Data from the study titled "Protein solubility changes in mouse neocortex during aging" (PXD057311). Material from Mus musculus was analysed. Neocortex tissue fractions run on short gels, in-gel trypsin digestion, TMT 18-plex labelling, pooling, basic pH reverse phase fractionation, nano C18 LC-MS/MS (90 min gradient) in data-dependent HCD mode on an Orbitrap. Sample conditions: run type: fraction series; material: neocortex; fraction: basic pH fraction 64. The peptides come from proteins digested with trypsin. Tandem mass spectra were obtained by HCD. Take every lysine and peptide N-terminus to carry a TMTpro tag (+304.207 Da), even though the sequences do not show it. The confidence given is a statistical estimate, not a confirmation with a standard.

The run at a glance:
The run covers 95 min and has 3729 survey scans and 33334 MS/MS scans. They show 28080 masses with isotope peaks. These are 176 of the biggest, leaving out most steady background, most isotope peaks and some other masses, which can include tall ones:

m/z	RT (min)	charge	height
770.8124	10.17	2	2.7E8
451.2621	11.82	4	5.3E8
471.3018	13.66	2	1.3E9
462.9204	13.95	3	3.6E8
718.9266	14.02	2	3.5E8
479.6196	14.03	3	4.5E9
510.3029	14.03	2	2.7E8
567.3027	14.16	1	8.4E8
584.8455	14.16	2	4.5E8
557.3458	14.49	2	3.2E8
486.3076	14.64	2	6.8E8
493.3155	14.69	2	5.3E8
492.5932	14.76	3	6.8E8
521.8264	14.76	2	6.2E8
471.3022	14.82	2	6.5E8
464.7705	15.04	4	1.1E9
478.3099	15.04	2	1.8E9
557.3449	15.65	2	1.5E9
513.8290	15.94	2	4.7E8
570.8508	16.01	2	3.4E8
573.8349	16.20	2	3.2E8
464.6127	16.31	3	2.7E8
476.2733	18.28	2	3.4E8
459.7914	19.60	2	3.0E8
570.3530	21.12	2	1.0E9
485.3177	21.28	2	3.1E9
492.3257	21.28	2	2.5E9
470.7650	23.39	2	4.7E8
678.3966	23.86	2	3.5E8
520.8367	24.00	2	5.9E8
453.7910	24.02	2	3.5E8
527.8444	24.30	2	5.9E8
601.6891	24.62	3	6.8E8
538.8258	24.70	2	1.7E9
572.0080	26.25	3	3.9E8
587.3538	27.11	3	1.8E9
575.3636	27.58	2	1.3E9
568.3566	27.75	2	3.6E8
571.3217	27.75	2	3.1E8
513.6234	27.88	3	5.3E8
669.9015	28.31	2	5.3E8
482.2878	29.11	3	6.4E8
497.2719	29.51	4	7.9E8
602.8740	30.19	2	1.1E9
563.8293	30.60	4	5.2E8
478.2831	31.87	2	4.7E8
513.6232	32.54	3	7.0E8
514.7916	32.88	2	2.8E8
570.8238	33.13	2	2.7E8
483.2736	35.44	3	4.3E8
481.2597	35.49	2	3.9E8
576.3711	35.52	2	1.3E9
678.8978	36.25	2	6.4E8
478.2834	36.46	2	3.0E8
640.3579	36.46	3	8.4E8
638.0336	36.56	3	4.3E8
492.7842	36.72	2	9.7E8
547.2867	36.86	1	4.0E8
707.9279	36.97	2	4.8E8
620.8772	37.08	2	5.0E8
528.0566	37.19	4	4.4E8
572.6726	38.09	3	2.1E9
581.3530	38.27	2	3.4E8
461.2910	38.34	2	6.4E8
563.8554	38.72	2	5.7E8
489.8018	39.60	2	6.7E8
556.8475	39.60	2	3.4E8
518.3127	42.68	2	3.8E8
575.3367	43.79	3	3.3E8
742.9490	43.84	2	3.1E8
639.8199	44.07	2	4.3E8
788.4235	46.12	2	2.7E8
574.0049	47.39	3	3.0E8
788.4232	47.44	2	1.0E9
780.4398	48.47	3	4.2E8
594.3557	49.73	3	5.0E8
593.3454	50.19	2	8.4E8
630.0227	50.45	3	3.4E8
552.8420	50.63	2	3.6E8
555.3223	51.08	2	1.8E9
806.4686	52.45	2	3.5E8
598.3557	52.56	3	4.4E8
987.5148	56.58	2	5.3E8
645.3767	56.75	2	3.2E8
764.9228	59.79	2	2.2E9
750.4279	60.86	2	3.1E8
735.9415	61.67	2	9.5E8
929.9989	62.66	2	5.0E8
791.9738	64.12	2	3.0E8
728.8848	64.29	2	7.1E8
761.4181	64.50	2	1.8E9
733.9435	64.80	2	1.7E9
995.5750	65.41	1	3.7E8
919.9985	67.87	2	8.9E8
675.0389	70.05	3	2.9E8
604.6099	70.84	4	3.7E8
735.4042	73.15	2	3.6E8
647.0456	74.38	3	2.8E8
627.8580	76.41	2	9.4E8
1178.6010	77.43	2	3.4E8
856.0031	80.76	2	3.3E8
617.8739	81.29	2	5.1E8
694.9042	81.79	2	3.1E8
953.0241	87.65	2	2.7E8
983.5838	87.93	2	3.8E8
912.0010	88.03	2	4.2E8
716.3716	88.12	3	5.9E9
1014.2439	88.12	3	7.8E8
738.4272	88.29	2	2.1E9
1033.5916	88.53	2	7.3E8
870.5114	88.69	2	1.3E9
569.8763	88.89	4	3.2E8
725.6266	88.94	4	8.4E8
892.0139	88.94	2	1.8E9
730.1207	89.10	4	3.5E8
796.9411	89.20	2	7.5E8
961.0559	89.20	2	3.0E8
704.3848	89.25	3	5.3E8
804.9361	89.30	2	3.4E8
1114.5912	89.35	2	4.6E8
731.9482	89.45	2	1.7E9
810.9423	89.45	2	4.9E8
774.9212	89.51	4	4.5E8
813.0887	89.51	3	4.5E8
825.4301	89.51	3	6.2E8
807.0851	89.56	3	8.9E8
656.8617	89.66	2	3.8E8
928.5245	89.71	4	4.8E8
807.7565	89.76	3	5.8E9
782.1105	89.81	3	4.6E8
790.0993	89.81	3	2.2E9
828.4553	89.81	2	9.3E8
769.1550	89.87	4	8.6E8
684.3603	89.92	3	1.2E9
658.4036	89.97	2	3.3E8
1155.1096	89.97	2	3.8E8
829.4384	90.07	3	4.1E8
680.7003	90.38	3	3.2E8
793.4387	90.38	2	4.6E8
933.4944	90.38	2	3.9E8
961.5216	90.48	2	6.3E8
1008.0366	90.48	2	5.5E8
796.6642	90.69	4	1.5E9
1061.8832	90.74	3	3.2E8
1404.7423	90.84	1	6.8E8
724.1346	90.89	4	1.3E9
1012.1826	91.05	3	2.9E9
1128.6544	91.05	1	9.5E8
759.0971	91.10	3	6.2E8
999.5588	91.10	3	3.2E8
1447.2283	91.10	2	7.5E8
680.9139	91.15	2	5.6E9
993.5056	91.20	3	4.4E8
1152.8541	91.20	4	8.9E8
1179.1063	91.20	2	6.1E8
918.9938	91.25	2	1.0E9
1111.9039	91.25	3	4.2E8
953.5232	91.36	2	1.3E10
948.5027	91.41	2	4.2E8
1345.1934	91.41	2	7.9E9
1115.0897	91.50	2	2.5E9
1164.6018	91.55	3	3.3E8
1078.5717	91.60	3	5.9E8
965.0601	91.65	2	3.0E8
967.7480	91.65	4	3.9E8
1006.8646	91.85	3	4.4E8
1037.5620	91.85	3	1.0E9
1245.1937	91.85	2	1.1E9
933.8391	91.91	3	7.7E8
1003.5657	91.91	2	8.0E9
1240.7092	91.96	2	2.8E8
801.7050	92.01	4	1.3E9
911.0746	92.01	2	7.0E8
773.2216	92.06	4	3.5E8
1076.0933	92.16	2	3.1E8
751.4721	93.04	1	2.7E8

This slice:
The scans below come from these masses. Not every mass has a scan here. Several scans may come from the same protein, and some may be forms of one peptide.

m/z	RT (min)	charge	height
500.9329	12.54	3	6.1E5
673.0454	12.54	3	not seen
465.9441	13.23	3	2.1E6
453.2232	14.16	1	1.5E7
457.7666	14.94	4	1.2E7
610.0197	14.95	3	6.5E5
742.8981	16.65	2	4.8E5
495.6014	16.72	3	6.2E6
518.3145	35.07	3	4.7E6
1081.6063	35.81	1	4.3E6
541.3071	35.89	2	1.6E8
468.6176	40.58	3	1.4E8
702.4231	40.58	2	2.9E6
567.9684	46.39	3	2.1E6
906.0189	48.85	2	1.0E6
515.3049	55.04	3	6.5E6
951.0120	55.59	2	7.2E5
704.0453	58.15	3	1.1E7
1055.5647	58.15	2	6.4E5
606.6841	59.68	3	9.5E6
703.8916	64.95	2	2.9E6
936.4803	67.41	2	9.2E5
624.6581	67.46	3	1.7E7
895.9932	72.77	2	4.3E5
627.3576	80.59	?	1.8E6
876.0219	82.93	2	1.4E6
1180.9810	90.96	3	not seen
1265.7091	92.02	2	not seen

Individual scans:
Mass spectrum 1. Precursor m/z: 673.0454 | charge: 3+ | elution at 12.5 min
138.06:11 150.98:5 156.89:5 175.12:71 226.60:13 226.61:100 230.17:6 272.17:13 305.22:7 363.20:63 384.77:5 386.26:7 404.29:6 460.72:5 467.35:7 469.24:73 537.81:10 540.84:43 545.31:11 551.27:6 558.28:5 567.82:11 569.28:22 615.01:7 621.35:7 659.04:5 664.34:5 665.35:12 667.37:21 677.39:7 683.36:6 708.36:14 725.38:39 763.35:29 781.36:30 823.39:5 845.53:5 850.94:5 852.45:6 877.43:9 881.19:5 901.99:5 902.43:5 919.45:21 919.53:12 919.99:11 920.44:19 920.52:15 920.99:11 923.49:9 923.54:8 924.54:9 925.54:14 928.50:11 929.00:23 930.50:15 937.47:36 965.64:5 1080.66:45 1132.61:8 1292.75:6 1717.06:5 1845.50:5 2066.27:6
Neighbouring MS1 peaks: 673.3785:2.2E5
Peptide: VKEDPDGEHARR, probability 0.90
Source protein: Heterogeneous nuclear ribonucleoprotein M (Hnrnpm, Q9D0E1)
Peak identities:
* 175.12 = y1
* 305.22 = tag ion
* 363.20 = y6^2+
* 404.29 = b1
* 460.72 = y8-17^2+
* 469.24 = y8^2+
* 540.84 = b4^2+
* 667.37 = p-17^3+
* 677.39 = int(KED)
* 708.36 = y6-17
* 725.38 = y6
* 823.39 = y7-17
* 919.45 = y8-18
* 920.44 = y8-17
* 937.47 = y8
* 965.64 = b3
* 1080.66 = b4
* 1292.75 = b6

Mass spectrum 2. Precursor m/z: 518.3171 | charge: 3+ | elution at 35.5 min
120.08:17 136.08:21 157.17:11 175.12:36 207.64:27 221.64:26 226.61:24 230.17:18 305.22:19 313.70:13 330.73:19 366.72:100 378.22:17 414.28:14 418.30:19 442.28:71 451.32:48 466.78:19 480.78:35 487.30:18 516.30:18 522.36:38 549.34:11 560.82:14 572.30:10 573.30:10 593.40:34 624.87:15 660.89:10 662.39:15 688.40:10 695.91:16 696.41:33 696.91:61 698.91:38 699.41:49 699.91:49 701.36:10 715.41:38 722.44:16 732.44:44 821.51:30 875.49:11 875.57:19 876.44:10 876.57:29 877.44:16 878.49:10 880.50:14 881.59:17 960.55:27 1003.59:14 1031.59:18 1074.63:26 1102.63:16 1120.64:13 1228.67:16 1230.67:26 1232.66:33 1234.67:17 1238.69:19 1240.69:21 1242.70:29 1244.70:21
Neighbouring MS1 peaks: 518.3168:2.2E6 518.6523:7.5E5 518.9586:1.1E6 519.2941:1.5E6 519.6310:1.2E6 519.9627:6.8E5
Peptide: RGVDVEAAK, probability 0.99
Source protein: Protein phosphatase 1 regulatory subunit 12C (Ppp1r12c, Q3UMT1)
Peak identities:
* 305.22 = tag ion
* 366.72 = b4^2+
* 451.32 = y1
* 480.78 = b6^2+
* 516.30 = b7^2+
* 522.36 = y2
* 593.40 = y3
* 715.41 = b4-17
* 722.44 = y4
* 732.44 = b4
* 821.51 = y5
* 960.55 = b6
* 1003.59 = a7
* 1031.59 = b7
* 1074.63 = a8
* 1102.63 = b8

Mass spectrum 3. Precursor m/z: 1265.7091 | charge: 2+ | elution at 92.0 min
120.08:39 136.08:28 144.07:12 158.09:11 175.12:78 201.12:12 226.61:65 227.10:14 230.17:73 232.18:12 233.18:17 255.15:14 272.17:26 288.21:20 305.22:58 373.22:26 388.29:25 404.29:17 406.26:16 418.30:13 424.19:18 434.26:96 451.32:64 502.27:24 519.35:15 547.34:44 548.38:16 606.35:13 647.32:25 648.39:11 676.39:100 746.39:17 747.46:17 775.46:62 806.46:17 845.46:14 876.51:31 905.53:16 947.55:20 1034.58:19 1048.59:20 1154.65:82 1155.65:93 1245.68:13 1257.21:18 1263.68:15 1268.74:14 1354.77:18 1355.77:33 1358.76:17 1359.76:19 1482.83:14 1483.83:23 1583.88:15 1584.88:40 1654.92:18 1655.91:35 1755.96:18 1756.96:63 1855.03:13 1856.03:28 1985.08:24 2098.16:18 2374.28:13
Peptide: EIEVTATQSIPSLLLEETPR, probability 0.99
Source protein: Isoform 4 of Microtubule-associated protein 4 (Map4, P27546-4) (or a close relative)
Peak identities:
* 158.09 = y1-17
* 175.12 = y1
* 201.12 = int(VT)
* 255.15 = y2-17
* 272.17 = y2
* 305.22 = tag ion
* 373.22 = y3
* 406.26 = a1
* 434.26 = b1
* 502.27 = y4
* 519.35 = a2
* 547.34 = b2
* 648.39 = a3
* 676.39 = b3
* 747.46 = a4
* 775.46 = b4
* 876.51 = b5
* 947.55 = b6
* 1048.59 = b7
* 1154.65 = y10
* 1155.65 = y10 iso1
* 1245.68 = b9-18
* 1263.68 = b9
* 1354.77 = y12
* 1358.76 = b10-18
* 1359.76 = b10-18 iso1
* 1482.83 = y13
* 1483.83 = y13 iso1
* 1583.88 = y14
* 1654.92 = y15
* 1755.96 = y16
* 1855.03 = y17
* 1856.03 = y17 iso1

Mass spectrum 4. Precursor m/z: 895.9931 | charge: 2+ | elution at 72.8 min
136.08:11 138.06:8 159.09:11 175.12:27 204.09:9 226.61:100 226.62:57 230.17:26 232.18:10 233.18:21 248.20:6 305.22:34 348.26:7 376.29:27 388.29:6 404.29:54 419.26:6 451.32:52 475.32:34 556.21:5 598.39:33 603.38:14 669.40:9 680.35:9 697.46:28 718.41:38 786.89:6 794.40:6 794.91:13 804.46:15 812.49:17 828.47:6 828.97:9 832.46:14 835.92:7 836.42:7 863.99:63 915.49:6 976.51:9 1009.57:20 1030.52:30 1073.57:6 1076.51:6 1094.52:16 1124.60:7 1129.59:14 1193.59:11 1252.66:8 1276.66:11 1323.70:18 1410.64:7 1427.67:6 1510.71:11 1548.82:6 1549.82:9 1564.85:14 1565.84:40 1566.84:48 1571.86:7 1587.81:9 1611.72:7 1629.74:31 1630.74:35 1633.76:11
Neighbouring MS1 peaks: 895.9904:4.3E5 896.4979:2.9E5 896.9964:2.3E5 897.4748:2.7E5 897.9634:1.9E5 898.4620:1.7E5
Peptide: VAQDNM[Oxidation]DVFK, probability 0.99
Source protein: Catenin alpha-2 (Ctnna2, Q61301)
Peak identities:
* 305.22 = tag ion
* 376.29 = a1
* 404.29 = b1
* 451.32 = y1
* 475.32 = b2
* 598.39 = y2
* 603.38 = b3
* 697.46 = y3
* 718.41 = b4
* 804.46 = a5
* 812.49 = y4
* 832.46 = b5
* 863.99 = p-64^2+
* 915.49 = b6-64
* 1009.57 = y6-64
* 1030.52 = b7-64
* 1073.57 = y6
* 1076.51 = b7-18
* 1094.52 = b7
* 1124.60 = y7-64
* 1129.59 = b8-64
* 1193.59 = b8
* 1252.66 = y8-64
* 1276.66 = b9-64
* 1323.70 = y9-64

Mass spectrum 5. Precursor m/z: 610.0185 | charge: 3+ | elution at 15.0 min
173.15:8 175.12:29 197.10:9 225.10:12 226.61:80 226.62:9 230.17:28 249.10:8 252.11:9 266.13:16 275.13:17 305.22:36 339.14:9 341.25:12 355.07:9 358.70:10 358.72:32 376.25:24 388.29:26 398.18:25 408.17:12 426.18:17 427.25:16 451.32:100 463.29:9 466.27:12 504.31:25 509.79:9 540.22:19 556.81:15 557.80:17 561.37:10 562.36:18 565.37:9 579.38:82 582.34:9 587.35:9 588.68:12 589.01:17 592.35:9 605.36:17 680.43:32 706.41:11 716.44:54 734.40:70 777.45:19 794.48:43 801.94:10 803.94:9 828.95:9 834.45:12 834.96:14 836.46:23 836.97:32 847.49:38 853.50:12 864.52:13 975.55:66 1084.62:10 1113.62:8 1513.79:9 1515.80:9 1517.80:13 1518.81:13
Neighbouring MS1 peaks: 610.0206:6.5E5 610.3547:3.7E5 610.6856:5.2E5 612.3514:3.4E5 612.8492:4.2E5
Peptide: AQTELQHHQK, probability 0.99
Source protein: Golgb1 protein (Golgb1, B2RWW2)
Peak identities:
* 266.13 = int(QH)
* 275.13 = int(HH)
* 305.22 = tag ion
* 358.72 = y3^2+
* 376.25 = b1
* 427.25 = y4^2+
* 451.32 = y1
* 504.31 = b2
* 556.81 = b7^2+
* 561.37 = y2-18
* 562.36 = y2-17
* 579.38 = y2
* 587.35 = b3-18
* 605.36 = b3
* 706.41 = a4
* 716.44 = y3
* 734.40 = b4
* 847.49 = b5
* 853.50 = y4
* 975.55 = b6

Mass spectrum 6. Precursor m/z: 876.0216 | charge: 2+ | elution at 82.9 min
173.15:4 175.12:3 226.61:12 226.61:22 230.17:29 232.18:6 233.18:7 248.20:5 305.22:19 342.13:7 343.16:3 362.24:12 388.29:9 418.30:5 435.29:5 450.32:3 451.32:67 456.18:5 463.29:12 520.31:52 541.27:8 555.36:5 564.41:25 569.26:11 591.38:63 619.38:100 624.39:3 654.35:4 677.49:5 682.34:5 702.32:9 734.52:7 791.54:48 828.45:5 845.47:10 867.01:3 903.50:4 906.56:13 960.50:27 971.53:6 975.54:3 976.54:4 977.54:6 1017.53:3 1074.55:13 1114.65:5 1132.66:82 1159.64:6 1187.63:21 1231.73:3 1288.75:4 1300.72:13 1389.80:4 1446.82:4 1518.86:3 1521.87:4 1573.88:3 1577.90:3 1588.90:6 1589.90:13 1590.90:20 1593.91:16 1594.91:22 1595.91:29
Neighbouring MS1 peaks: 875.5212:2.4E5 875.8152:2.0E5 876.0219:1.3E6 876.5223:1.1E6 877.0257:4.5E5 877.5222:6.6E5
Peptide: GTGVPEDGGLIK, probability 0.99
Source protein: Inner nuclear membrane protein Man1 (Lemd3, Q9WU40)
Peak identities:
* 305.22 = tag ion
* 342.13 = int(PED)
* 343.16 = int(DGGL)
* 362.24 = b1
* 435.29 = a2
* 451.32 = y1
* 456.18 = int(PEDGG)
* 463.29 = b2
* 520.31 = b3
* 564.41 = y2
* 569.26 = int(PEDGGL)
* 591.38 = a4
* 619.38 = b4
* 677.49 = y3
* 734.52 = y4
* 791.54 = y5
* 845.47 = b6
* 867.01 = p-18^2+
* 906.56 = y6
* 960.50 = b7
* 1017.53 = b8
* 1074.55 = b9
* 1114.65 = y8-18
* 1132.66 = y8
* 1159.64 = a10
* 1187.63 = b10
* 1231.73 = y9
* 1288.75 = y10
* 1300.72 = b11
* 1389.80 = y11

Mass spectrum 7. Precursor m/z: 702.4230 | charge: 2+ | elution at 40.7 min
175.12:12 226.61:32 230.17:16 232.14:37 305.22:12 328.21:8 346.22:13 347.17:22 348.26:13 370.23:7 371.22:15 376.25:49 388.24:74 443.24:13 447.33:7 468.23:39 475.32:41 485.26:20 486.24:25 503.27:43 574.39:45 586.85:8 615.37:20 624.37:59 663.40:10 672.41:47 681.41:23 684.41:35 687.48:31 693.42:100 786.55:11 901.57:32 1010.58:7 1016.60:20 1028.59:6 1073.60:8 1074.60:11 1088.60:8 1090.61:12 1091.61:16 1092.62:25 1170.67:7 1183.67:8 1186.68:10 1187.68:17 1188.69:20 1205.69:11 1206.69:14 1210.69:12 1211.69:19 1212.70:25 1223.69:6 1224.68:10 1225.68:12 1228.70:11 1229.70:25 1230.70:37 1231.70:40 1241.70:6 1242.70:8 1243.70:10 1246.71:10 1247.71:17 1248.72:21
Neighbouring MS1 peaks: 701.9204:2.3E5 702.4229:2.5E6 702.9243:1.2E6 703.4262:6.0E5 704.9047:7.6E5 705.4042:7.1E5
Peptide: AVVIVDDRGR, probability 0.99
Source protein: Non-POU domain-containing octamer-binding protein (Nono, Q99K48) (or a close relative)
Peak identities:
* 175.12 = y1
* 232.14 = y2
* 305.22 = tag ion
* 348.26 = a1
* 370.23 = y3-18
* 371.22 = y3-17
* 376.25 = b1
* 388.24 = y3
* 447.33 = a2
* 475.32 = b2
* 485.26 = y4-18
* 486.24 = y4-17
* 503.27 = y4
* 574.39 = b3
* 586.85 = b8^2+
* 615.37 = b9^2+
* 687.48 = b4
* 693.42 = p-18^2+
* 786.55 = b5
* 901.57 = b6
* 1010.58 = y9-18
* 1016.60 = b7
* 1028.59 = y9
* 1212.70 = b9-17

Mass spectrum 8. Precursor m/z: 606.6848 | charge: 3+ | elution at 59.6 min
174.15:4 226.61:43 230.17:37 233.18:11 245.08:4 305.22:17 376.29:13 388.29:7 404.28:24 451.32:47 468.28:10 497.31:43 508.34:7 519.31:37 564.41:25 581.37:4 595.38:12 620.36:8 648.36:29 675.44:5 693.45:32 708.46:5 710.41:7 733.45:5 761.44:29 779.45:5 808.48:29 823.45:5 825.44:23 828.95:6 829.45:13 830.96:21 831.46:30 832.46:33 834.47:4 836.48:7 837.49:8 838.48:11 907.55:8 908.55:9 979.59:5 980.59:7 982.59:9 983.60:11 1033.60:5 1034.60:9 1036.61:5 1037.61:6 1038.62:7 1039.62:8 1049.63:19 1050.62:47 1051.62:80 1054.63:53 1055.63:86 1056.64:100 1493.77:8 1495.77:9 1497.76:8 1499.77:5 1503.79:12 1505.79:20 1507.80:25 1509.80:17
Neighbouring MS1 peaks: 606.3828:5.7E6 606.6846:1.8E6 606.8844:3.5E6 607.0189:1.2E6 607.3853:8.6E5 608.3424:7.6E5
Peptide: YIEDERLSGK, probability 0.90
Source protein: Protein MON2 homolog (Mon2, Q80TL7)
Peak identities:
* 305.22 = tag ion
* 451.32 = y1
* 468.28 = b1
* 497.31 = y6^2+
* 508.34 = y2
* 581.37 = b2
* 595.38 = y3
* 708.46 = y4
* 710.41 = b3
* 825.44 = b4

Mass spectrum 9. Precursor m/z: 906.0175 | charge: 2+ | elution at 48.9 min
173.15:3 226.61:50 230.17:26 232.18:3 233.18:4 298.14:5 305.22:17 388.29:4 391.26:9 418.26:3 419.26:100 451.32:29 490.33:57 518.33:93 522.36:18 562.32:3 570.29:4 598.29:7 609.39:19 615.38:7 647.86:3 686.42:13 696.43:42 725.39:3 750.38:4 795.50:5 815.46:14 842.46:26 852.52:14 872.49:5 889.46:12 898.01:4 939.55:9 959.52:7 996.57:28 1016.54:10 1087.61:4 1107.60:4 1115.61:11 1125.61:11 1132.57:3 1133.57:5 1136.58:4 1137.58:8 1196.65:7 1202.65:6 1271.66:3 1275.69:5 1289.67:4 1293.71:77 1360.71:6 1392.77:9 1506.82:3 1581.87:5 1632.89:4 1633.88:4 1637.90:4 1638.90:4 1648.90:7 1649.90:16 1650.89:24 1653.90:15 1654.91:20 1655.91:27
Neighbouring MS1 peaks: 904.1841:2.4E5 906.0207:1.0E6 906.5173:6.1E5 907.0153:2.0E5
Peptide: NVPAEGSGVSSAK, probability 0.99
Source protein: Alpha-1A adrenergic receptor (Adra1a, P97718)
Peak identities:
* 298.14 = int(PAE)
* 305.22 = tag ion
* 391.26 = a1
* 419.26 = b1
* 451.32 = y1
* 490.33 = a2
* 518.33 = b2
* 522.36 = y2
* 609.39 = y3
* 615.38 = b3
* 686.42 = b4
* 696.43 = y4
* 795.50 = y5
* 815.46 = b5
* 852.52 = y6
* 872.49 = b6
* 939.55 = y7
* 959.52 = b7
* 996.57 = y8
* 1016.54 = b8
* 1087.61 = a9
* 1107.60 = y9-18
* 1115.61 = b9
* 1125.61 = y9
* 1196.65 = y10
* 1202.65 = b10
* 1271.66 = b11-18
* 1275.69 = y11-18
* 1289.67 = b11
* 1293.71 = y11
* 1360.71 = b12
* 1392.77 = y12

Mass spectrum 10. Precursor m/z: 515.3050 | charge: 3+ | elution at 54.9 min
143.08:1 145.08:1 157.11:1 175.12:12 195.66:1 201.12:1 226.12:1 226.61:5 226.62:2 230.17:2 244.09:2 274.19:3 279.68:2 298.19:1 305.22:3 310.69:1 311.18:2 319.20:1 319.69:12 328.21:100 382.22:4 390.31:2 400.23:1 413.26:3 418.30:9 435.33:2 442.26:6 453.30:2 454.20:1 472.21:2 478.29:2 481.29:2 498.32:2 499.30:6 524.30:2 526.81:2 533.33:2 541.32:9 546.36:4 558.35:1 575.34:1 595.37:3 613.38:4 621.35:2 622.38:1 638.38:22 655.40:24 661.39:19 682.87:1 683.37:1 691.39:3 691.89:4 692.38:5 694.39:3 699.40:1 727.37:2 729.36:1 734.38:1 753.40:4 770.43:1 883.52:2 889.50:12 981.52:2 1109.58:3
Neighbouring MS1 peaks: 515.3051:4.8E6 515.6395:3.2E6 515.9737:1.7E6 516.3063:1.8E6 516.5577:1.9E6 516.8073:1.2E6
Peptide: LQDIDPQRVR, probability 0.99
Source protein: Leucine-rich repeat LGI family member 3 (Lgi3, Q8K406)
Peak identities:
* 157.11 = y1-18
* 175.12 = y1
* 226.12 = int(PQ)
* 244.09 = int(QD)
* 274.19 = y2
* 279.68 = y4^2+
* 305.22 = tag ion
* 319.69 = y5-17^2+
* 328.21 = y5^2+
* 382.22 = int(PQR)
* 390.31 = a1
* 413.26 = y3-17
* 418.30 = b1
* 442.26 = y7^2+
* 472.21 = int(QDID)
* 481.29 = int(PQRV)
* 541.32 = y4-17
* 546.36 = b2
* 558.35 = y4
* 638.38 = y5-17
* 655.40 = y5
* 661.39 = b3
* 753.40 = y6-17
* 770.43 = y6
* 883.52 = y7
* 889.50 = b5
* 981.52 = y8-17
* 1109.58 = y9-17

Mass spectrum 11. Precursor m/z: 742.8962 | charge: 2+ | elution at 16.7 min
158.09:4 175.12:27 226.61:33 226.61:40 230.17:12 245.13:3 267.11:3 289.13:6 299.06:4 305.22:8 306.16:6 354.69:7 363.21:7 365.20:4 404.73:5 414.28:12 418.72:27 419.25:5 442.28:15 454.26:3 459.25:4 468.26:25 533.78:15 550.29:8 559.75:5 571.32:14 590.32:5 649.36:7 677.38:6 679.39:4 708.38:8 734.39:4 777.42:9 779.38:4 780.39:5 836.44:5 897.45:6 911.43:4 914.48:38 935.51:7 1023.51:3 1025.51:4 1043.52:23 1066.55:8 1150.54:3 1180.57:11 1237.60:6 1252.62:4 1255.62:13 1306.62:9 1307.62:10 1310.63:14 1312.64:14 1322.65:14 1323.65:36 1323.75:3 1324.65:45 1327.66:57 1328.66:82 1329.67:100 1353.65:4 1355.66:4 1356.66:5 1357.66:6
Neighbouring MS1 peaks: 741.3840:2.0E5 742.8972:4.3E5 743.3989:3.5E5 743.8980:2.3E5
Peptide: HEHQVMLMR, probability 0.99
Source protein: Non-POU domain-containing octamer-binding protein (Nono, Q99K48)
Peak identities:
* 158.09 = y1-17
* 175.12 = y1
* 289.13 = y2-17
* 305.22 = tag ion
* 306.16 = y2
* 365.20 = int(HQV)
* 414.28 = a1
* 418.72 = b4^2+
* 419.25 = y3
* 442.28 = b1
* 459.25 = b5-18^2+
* 468.26 = b5^2+
* 533.78 = b6^2+
* 550.29 = y4
* 571.32 = b2
* 590.32 = b7^2+
* 649.36 = y5
* 708.38 = b3
* 734.39 = p-17^2+
* 777.42 = y6
* 836.44 = b4
* 897.45 = y7-17
* 914.48 = y7
* 935.51 = b5
* 1025.51 = y8-18
* 1043.52 = y8
* 1066.55 = b6

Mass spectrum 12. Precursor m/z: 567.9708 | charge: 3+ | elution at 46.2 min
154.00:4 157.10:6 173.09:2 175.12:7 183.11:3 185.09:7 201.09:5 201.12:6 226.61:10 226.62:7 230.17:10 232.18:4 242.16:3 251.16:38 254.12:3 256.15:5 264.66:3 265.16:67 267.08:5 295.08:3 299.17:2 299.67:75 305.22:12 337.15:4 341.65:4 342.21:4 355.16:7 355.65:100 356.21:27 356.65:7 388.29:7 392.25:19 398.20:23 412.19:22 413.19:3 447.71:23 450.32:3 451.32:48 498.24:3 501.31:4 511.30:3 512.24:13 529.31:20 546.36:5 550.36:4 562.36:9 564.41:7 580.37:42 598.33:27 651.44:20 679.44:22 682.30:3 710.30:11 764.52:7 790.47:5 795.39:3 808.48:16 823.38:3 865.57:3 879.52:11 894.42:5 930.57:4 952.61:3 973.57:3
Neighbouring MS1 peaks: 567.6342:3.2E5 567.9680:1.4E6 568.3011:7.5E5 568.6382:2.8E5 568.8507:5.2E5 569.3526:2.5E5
Peptide: SEPM[Oxidation]EVEEK, probability 0.30 / SEPM[Oxidation]EEVEK, probability 0.20
The order of two neighbouring residues is in doubt.
Source protein: Histone lysine acetyltransferase CREBBP (Crebbp, P45481), if the peptide is right
Peak identities (best match):
* 305.22 = tag ion
* 392.25 = b1
* 451.32 = y1
* 562.36 = y2-18
* 580.37 = y2
* 790.47 = y4-18
* 808.48 = y4
* 894.42 = b5

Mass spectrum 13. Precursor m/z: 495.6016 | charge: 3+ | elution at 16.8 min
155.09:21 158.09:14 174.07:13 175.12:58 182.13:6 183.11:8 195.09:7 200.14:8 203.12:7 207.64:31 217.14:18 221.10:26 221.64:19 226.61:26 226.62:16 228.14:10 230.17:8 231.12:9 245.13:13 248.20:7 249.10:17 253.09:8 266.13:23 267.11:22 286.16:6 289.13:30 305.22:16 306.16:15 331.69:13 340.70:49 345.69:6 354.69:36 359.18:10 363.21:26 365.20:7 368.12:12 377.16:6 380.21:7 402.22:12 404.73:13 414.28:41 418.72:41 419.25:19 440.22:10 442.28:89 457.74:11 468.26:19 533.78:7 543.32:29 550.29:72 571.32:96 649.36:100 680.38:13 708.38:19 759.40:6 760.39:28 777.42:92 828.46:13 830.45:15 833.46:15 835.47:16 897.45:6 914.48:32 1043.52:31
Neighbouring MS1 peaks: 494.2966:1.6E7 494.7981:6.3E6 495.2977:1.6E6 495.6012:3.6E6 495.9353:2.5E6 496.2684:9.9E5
The same neutral mass as scan 11, in a different charge state and at about the same time. The peaks in common include that scan's y1, y2, y3, y4, y5, y6, y7 and y8.
Peptide: HEHQVMLMR, probability 0.99
Source protein: Non-POU domain-containing octamer-binding protein (Nono, Q99K48)
Peak identities:
* 158.09 = y1-17
* 175.12 = y1
* 200.14 = int(QV-28)
* 203.12 = int(VM-28)
* 217.14 = int(ML-28)
* 221.64 = b1^2+
* 228.14 = int(QV)
* 231.12 = int(VM)
* 245.13 = int(ML)
* 249.10 = int(EH-18)
* 266.13 = int(HQ)
* 267.11 = int(EH)
* 286.16 = b2^2+
* 289.13 = y2-17
* 305.22 = tag ion
* 306.16 = y2
* 345.69 = b3-18^2+
* 354.69 = b3^2+
* 359.18 = int(QVM)
* 365.20 = int(HQV)
* 402.22 = y3-17
* 414.28 = a1
* 418.72 = b4^2+
* 419.25 = y3
* 442.28 = b1
* 457.74 = y7^2+
* 468.26 = b5^2+
* 533.78 = b6^2+
* 543.32 = a2
* 550.29 = y4
* 571.32 = b2
* 649.36 = y5
* 680.38 = a3
* 708.38 = b3
* 760.39 = y6-17
* 777.42 = y6
* 897.45 = y7-17
* 914.48 = y7
* 1043.52 = y8

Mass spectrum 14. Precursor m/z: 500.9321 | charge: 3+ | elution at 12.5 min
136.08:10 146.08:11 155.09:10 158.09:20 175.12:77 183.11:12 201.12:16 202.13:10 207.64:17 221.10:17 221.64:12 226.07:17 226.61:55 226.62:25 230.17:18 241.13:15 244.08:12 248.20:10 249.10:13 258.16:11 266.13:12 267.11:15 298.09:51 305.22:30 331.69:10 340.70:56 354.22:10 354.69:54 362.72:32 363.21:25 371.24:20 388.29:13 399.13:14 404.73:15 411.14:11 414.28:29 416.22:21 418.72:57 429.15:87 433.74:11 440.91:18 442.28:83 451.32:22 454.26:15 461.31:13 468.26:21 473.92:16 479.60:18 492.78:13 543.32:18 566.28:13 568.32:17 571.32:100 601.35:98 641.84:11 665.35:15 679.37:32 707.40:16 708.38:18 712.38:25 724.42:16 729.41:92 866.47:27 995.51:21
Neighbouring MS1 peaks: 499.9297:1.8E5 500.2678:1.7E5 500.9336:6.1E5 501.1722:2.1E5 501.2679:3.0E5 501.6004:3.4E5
Relative to scan 13, this peptide measures about 15.99 Da heavier. Recurring here: that scan's b1, b1^2+, b2, b3, b3^2+, b4^2+, b5^2+ and y1. Shifted by that mass: that scan's y4 to 566.28, y5 to 665.35.
Peptide: HEHQVM[Oxidation]LMR, probability 0.55 / HEHQVMLM[Oxidation]R, probability 0.40
The fragments leave the site open.
Source protein: Non-POU domain-containing octamer-binding protein (Nono, Q99K48)
Peak identities (best match):
* 158.09 = y1-17
* 175.12 = y1
* 221.64 = b1^2+
* 305.22 = tag ion
* 354.69 = b3^2+
* 414.28 = a1
* 418.72 = b4^2+
* 442.28 = b1
* 468.26 = b5^2+
* 479.60 = p-64^3+
* 543.32 = a2
* 566.28 = y4
* 571.32 = b2
* 601.35 = y5-64
* 665.35 = y5
* 708.38 = b3
* 729.41 = y6-64
* 866.47 = y7-64
* 995.51 = y8-64

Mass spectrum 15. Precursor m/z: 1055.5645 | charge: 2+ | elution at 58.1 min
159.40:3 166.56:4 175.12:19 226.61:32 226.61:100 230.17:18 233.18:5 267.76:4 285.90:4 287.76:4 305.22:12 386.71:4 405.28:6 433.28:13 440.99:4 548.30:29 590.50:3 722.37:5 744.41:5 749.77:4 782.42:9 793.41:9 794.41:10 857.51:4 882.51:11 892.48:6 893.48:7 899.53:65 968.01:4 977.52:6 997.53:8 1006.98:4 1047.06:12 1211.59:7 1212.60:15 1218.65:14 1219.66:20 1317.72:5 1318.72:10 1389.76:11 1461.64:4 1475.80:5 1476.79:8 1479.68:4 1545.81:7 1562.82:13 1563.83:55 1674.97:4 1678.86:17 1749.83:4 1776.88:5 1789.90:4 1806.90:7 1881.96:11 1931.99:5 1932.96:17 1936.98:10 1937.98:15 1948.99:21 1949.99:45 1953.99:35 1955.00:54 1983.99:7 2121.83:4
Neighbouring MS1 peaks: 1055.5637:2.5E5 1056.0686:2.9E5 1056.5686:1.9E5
Peptide: QDSSAVGFDYKER, probability 0.99
Source protein: Src substrate cortactin (Cttn, Q60598)
Peak identities:
* 175.12 = y1
* 305.22 = tag ion
* 405.28 = a1
* 433.28 = b1
* 548.30 = b2
* 722.37 = b4
* 793.41 = b5
* 882.51 = y4-17
* 892.48 = b6
* 899.53 = y4
* 997.53 = y5-17
* 1047.06 = p-17^2+
* 1211.59 = b9
* 1218.65 = y7
* 1219.66 = y7 iso1
* 1317.72 = y8
* 1475.80 = y10
* 1476.79 = y10 iso1
* 1562.82 = y11

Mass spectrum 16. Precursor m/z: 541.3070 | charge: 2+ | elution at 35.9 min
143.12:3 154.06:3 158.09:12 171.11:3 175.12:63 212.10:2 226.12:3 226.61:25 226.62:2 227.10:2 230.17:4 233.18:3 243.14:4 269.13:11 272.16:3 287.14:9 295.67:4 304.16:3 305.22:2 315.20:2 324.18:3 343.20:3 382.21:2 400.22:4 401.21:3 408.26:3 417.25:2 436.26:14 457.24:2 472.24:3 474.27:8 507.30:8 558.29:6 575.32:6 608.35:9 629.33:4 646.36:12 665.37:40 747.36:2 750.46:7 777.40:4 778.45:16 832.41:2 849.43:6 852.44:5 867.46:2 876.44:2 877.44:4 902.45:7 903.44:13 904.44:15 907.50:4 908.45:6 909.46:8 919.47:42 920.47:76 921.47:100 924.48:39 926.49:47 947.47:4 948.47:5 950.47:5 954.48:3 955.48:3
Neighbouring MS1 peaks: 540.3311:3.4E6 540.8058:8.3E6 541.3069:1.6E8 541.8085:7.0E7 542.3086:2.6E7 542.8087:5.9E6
Peptide: MATGLER, probability 0.99
Source protein: Heterogeneous nuclear ribonucleoprotein M (Hnrnpm, Q9D0E1)
Peak identities:
* 158.09 = y1-17
* 175.12 = y1
* 272.16 = int(TGL)
* 287.14 = y2-17
* 304.16 = y2
* 305.22 = tag ion
* 343.20 = int(ATGL)
* 400.22 = y3-17
* 401.21 = int(TGLE)
* 408.26 = a1
* 417.25 = y3
* 436.26 = b1
* 457.24 = y4-17
* 474.27 = y4
* 507.30 = b2
* 558.29 = y5-17
* 575.32 = y5
* 608.35 = b3
* 629.33 = y6-17
* 646.36 = y6
* 665.37 = b4
* 750.46 = a5
* 778.45 = b5
* 907.50 = b6

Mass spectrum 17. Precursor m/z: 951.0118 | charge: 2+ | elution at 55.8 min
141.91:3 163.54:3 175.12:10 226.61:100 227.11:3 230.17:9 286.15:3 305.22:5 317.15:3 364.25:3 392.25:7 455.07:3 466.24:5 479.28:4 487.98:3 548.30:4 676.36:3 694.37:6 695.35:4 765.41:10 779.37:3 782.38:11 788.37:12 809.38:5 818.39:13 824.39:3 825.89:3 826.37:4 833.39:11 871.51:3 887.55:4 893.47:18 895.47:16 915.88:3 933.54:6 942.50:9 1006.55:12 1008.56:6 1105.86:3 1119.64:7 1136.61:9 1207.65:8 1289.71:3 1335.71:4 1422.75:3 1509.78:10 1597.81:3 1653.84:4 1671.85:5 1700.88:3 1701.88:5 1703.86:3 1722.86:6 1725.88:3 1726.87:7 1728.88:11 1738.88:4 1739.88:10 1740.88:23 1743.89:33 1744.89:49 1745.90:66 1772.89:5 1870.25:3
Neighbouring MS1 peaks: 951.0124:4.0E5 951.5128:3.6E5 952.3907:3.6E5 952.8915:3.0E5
Peptide: SSSQAQILSTQYQR, probability 0.99
Source protein: Golgb1 protein (Golgb1, B2RWW2)
Peak identities:
* 175.12 = y1
* 286.15 = y2-17
* 305.22 = tag ion
* 317.15 = int(STQ)
* 364.25 = a1
* 392.25 = b1
* 466.24 = y3
* 479.28 = b2
* 548.30 = b3-18
* 676.36 = b4-18
* 694.37 = b4
* 695.35 = y5
* 765.41 = b5
* 782.38 = y6
* 893.47 = b6
* 895.47 = y7
* 942.50 = p-17^2+
* 1006.55 = b7
* 1008.56 = y8
* 1119.64 = b8
* 1136.61 = y9
* 1207.65 = y10
* 1289.71 = b10-18
* 1335.71 = y11
* 1422.75 = y12
* 1509.78 = y13

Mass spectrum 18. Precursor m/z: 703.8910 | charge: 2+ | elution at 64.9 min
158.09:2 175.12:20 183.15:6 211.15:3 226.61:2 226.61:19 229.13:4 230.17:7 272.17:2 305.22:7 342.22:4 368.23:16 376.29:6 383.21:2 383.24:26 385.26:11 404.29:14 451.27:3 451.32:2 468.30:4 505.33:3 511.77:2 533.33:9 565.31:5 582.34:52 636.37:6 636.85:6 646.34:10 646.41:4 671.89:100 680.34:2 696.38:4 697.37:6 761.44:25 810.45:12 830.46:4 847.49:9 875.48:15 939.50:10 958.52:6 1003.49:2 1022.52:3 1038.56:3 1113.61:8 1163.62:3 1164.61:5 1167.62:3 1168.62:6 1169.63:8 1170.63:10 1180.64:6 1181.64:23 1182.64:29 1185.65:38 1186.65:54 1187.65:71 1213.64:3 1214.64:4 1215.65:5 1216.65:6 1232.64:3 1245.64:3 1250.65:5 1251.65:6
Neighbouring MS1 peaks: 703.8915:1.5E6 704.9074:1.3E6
Peptide: VELDNM[Oxidation]PLR, probability 0.99
Source protein: Non-POU domain-containing octamer-binding protein (Nono, Q99K48)
Peak identities:
* 158.09 = y1-17
* 175.12 = y1
* 305.22 = tag ion
* 368.23 = y3-17
* 376.29 = a1
* 385.26 = y3
* 404.29 = b1
* 468.30 = y4-64
* 505.33 = a2
* 533.33 = b2
* 582.34 = y5-64
* 646.34 = y5
* 646.41 = b3
* 671.89 = p-64^2+
* 697.37 = y6-64
* 761.44 = b4
* 810.45 = y7-64
* 847.49 = a5
* 875.48 = b5
* 939.50 = y8-64
* 958.52 = b6-64
* 1003.49 = y8
* 1022.52 = b6
* 1214.64 = b8-18

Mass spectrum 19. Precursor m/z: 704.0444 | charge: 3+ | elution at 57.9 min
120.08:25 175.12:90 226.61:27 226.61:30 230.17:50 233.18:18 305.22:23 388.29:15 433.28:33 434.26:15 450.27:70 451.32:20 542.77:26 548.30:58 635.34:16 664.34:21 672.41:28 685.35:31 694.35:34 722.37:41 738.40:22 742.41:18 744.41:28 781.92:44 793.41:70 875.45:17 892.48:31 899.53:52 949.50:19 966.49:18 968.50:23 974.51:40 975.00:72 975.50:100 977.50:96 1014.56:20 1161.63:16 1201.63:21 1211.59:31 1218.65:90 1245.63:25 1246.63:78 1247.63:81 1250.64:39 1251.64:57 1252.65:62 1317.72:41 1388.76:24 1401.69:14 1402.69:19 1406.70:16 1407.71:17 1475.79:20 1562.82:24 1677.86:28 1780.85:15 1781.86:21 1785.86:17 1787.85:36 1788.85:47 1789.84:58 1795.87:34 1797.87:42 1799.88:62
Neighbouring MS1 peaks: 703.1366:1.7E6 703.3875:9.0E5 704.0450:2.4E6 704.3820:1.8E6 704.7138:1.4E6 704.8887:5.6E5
Same neutral mass as scan 15, at another charge and at about the same time. Shared peaks include that scan's b6, b9, y1, y4, y7, y8, y10 and y11.
Peptide: QDSSAVGFDYKER, probability 0.99
Source protein: Src substrate cortactin (Cttn, Q60598)
Peak identities:
* 120.08 = immonium F
* 175.12 = y1
* 305.22 = tag ion
* 433.28 = b1
* 450.27 = y4^2+
* 548.30 = b2
* 635.34 = b3
* 722.37 = b4
* 738.40 = y10^2+
* 781.92 = y11^2+
* 793.41 = b5
* 875.45 = b6-17
* 892.48 = b6
* 899.53 = y4
* 949.50 = b7
* 968.50 = b12^2+
* 1014.56 = y5
* 1161.63 = y6
* 1201.63 = y7-17
* 1211.59 = b9
* 1218.65 = y7
* 1317.72 = y8
* 1388.76 = y9
* 1475.79 = y10
* 1562.82 = y11
* 1677.86 = y12

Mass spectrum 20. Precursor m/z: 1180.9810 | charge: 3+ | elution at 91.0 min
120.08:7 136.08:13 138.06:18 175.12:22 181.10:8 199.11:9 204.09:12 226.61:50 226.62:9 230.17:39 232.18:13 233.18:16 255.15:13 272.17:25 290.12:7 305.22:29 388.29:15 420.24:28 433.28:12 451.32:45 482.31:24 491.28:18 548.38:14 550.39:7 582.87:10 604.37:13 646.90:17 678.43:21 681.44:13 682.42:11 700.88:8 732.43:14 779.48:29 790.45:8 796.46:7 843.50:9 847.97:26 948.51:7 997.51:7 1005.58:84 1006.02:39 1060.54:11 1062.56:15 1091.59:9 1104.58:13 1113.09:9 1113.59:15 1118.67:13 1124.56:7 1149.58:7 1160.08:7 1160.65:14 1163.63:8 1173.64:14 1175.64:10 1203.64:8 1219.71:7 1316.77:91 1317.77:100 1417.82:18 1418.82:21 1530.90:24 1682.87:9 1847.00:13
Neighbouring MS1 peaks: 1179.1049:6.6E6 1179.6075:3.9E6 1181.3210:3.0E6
Peptide: DAIQKQASEDSNDLTPTLPETPVPLPR, probability 0.99
Source protein: Arf-GAP with SH3 domain, ANK repeat and PH domain-containing protein 1 (Asap1, Q9QWY8)
Peak identities:
* 175.12 = y1
* 181.10 = int(TP-18)
* 199.11 = int(TP)
* 255.15 = y2-17
* 272.17 = y2
* 305.22 = tag ion
* 420.24 = b1
* 482.31 = y4
* 491.28 = b2
* 582.87 = b5^2+
* 604.37 = b3
* 646.90 = b6^2+
* 678.43 = y6
* 682.42 = b7^2+
* 732.43 = b4
* 779.48 = y7
* 790.45 = b9^2+
* 847.97 = b10^2+
* 948.51 = b12^2+
* 997.51 = b13-17^2+
* 1005.58 = y9
* 1006.02 = b13^2+
* 1062.56 = b14^2+
* 1104.58 = b15-17^2+
* 1113.09 = b15^2+
* 1113.59 = b15^2+ iso1
* 1118.67 = y10
* 1219.71 = y11
* 1316.77 = y12
* 1317.77 = y12 iso1
* 1417.82 = y13
* 1418.82 = y13 iso1
* 1530.90 = y14
* 1847.00 = y17

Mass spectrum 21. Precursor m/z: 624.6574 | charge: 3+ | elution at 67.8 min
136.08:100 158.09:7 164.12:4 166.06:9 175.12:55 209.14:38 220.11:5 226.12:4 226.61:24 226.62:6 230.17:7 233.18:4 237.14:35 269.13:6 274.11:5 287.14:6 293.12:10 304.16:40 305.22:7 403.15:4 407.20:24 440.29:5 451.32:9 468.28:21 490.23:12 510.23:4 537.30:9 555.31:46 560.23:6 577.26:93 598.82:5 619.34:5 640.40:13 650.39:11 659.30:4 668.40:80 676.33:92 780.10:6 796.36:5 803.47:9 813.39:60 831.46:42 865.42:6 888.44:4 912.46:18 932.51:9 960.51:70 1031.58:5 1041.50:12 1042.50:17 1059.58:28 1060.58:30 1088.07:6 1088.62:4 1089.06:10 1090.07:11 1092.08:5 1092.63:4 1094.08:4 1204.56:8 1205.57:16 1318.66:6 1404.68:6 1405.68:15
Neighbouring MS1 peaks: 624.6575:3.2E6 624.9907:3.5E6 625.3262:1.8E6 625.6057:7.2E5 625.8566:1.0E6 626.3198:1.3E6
Peptide: YSLYEVHVSGEER, probability 0.99
Source protein: Afadin, adherens junction formation factor (Afdn, D3YUD2)
Peak identities:
* 136.08 = immonium Y
* 158.09 = y1-17
* 175.12 = y1
* 209.14 = int(VH-28)
* 237.14 = int(VH)
* 274.11 = int(SGE)
* 287.14 = y2-17
* 293.12 = int(YE)
* 304.16 = y2
* 305.22 = tag ion
* 403.15 = int(SGEE)
* 407.20 = y7^2+
* 440.29 = a1
* 468.28 = b1
* 490.23 = y4
* 537.30 = b2-18
* 555.31 = b2
* 560.23 = y5-17
* 577.26 = y5
* 598.82 = b7^2+
* 640.40 = a3
* 650.39 = b3-18
* 659.30 = y6-17
* 668.40 = b3
* 676.33 = y6
* 796.36 = y7-17
* 803.47 = a4
* 813.39 = y7
* 831.46 = b4
* 912.46 = y8
* 932.51 = a5
* 960.51 = b5
* 1031.58 = a6
* 1041.50 = y9
* 1059.58 = b6
* 1060.58 = b6 iso1
* 1204.56 = y10
* 1404.68 = y12

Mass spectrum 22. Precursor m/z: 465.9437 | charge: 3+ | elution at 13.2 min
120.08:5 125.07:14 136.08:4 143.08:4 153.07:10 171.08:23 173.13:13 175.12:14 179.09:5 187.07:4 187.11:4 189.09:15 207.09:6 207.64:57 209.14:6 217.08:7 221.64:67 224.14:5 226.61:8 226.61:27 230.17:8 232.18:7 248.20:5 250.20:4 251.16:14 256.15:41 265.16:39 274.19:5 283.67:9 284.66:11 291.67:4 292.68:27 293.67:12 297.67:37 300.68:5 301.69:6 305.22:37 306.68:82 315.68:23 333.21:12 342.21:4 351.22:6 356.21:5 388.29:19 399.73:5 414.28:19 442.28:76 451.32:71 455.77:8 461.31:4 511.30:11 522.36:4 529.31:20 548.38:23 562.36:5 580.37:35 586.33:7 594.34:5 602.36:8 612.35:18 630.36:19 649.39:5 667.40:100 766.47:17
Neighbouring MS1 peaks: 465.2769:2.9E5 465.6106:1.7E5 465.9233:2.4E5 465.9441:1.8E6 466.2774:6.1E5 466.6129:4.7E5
Peptide: HSTVSEK, probability 0.99
Source protein: Supervillin (Svil, Q8K4L3)
Peak identities:
* 171.08 = int(ST-18)
* 187.11 = int(VS)
* 189.09 = int(ST)
* 217.08 = int(SE)
* 221.64 = b1^2+
* 256.15 = b2-18^2+
* 265.16 = b2^2+
* 305.22 = tag ion
* 306.68 = b3-18^2+
* 315.68 = b3^2+
* 356.21 = b4-18^2+
* 399.73 = b5-18^2+
* 414.28 = a1
* 442.28 = b1
* 451.32 = y1
* 511.30 = b2-18
* 529.31 = b2
* 562.36 = y2-18
* 580.37 = y2
* 602.36 = a3
* 612.35 = b3-18
* 630.36 = b3
* 649.39 = y3-18
* 667.40 = y3
* 766.47 = y4

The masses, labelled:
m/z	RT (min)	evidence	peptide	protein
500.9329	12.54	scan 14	HEHQVM[Oxidation]LMR (site uncertain)	Nono
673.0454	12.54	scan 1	VKEDPDGEHARR	Hnrnpm
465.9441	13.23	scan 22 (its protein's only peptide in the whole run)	HSTVSEK	Svil (rests on one peptide)
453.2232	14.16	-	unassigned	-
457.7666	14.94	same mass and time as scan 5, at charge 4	AQTELQHHQK	Golgb1
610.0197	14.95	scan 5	AQTELQHHQK	Golgb1
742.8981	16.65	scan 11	HEHQVMLMR	Nono
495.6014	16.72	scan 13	HEHQVMLMR	Nono
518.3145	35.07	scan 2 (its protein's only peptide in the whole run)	RGVDVEAAK	Ppp1r12c (rests on one peptide)
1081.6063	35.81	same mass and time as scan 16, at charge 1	MATGLER	Hnrnpm
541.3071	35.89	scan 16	MATGLER	Hnrnpm
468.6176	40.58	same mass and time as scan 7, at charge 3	AVVIVDDRGR	Nono (or a close relative)
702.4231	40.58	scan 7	AVVIVDDRGR	Nono (or a close relative)
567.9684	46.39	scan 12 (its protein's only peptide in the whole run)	SEPM[Oxidation]EVEEK (only a guess)	Crebbp, if the peptide is right (rests on one peptide)
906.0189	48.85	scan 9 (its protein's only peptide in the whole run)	NVPAEGSGVSSAK	Adra1a (rests on one peptide)
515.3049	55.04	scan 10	LQDIDPQRVR	Lgi3
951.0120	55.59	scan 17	SSSQAQILSTQYQR	Golgb1
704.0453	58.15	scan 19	QDSSAVGFDYKER	Cttn
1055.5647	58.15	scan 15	QDSSAVGFDYKER	Cttn
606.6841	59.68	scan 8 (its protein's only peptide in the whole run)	YIEDERLSGK	Mon2 (rests on one peptide)
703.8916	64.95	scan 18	VELDNM[Oxidation]PLR	Nono
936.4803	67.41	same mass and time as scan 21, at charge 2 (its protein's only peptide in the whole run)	YSLYEVHVSGEER	Afdn (rests on one peptide)
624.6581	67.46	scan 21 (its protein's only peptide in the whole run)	YSLYEVHVSGEER	Afdn (rests on one peptide)
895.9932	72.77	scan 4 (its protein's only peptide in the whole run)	VAQDNM[Oxidation]DVFK	Ctnna2 (rests on one peptide)
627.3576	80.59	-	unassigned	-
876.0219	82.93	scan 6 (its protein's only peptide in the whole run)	GTGVPEDGGLIK	Lemd3 (rests on one peptide)
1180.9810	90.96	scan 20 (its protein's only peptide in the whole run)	DAIQKQASEDSNDLTPTLPETPVPLPR	Asap1 (rests on one peptide)
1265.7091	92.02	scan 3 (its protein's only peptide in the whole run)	EIEVTATQSIPSLLLEETPR	Map4 (or a close relative) (rests on one peptide)

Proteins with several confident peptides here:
- Scans 1 and 16: 2 peptides of Heterogeneous nuclear ribonucleoprotein M (Hnrnpm, Q9D0E1). These scans cover residues 143-154 and 550-556 of its 729 residues.
- Scans 5 and 17: 2 peptides of Golgb1 protein (Golgb1, B2RWW2). These scans cover residues 2256-2265 and 2973-2986 of its 3238 residues.
- Scans 7, 11, 13, 14 and 18: 3 peptides of Non-POU domain-containing octamer-binding protein (Nono, Q99K48). These scans cover residues 129-137, 179-188 and 307-315 of its 473 residues. 1 of the peptides could also come from a close relative.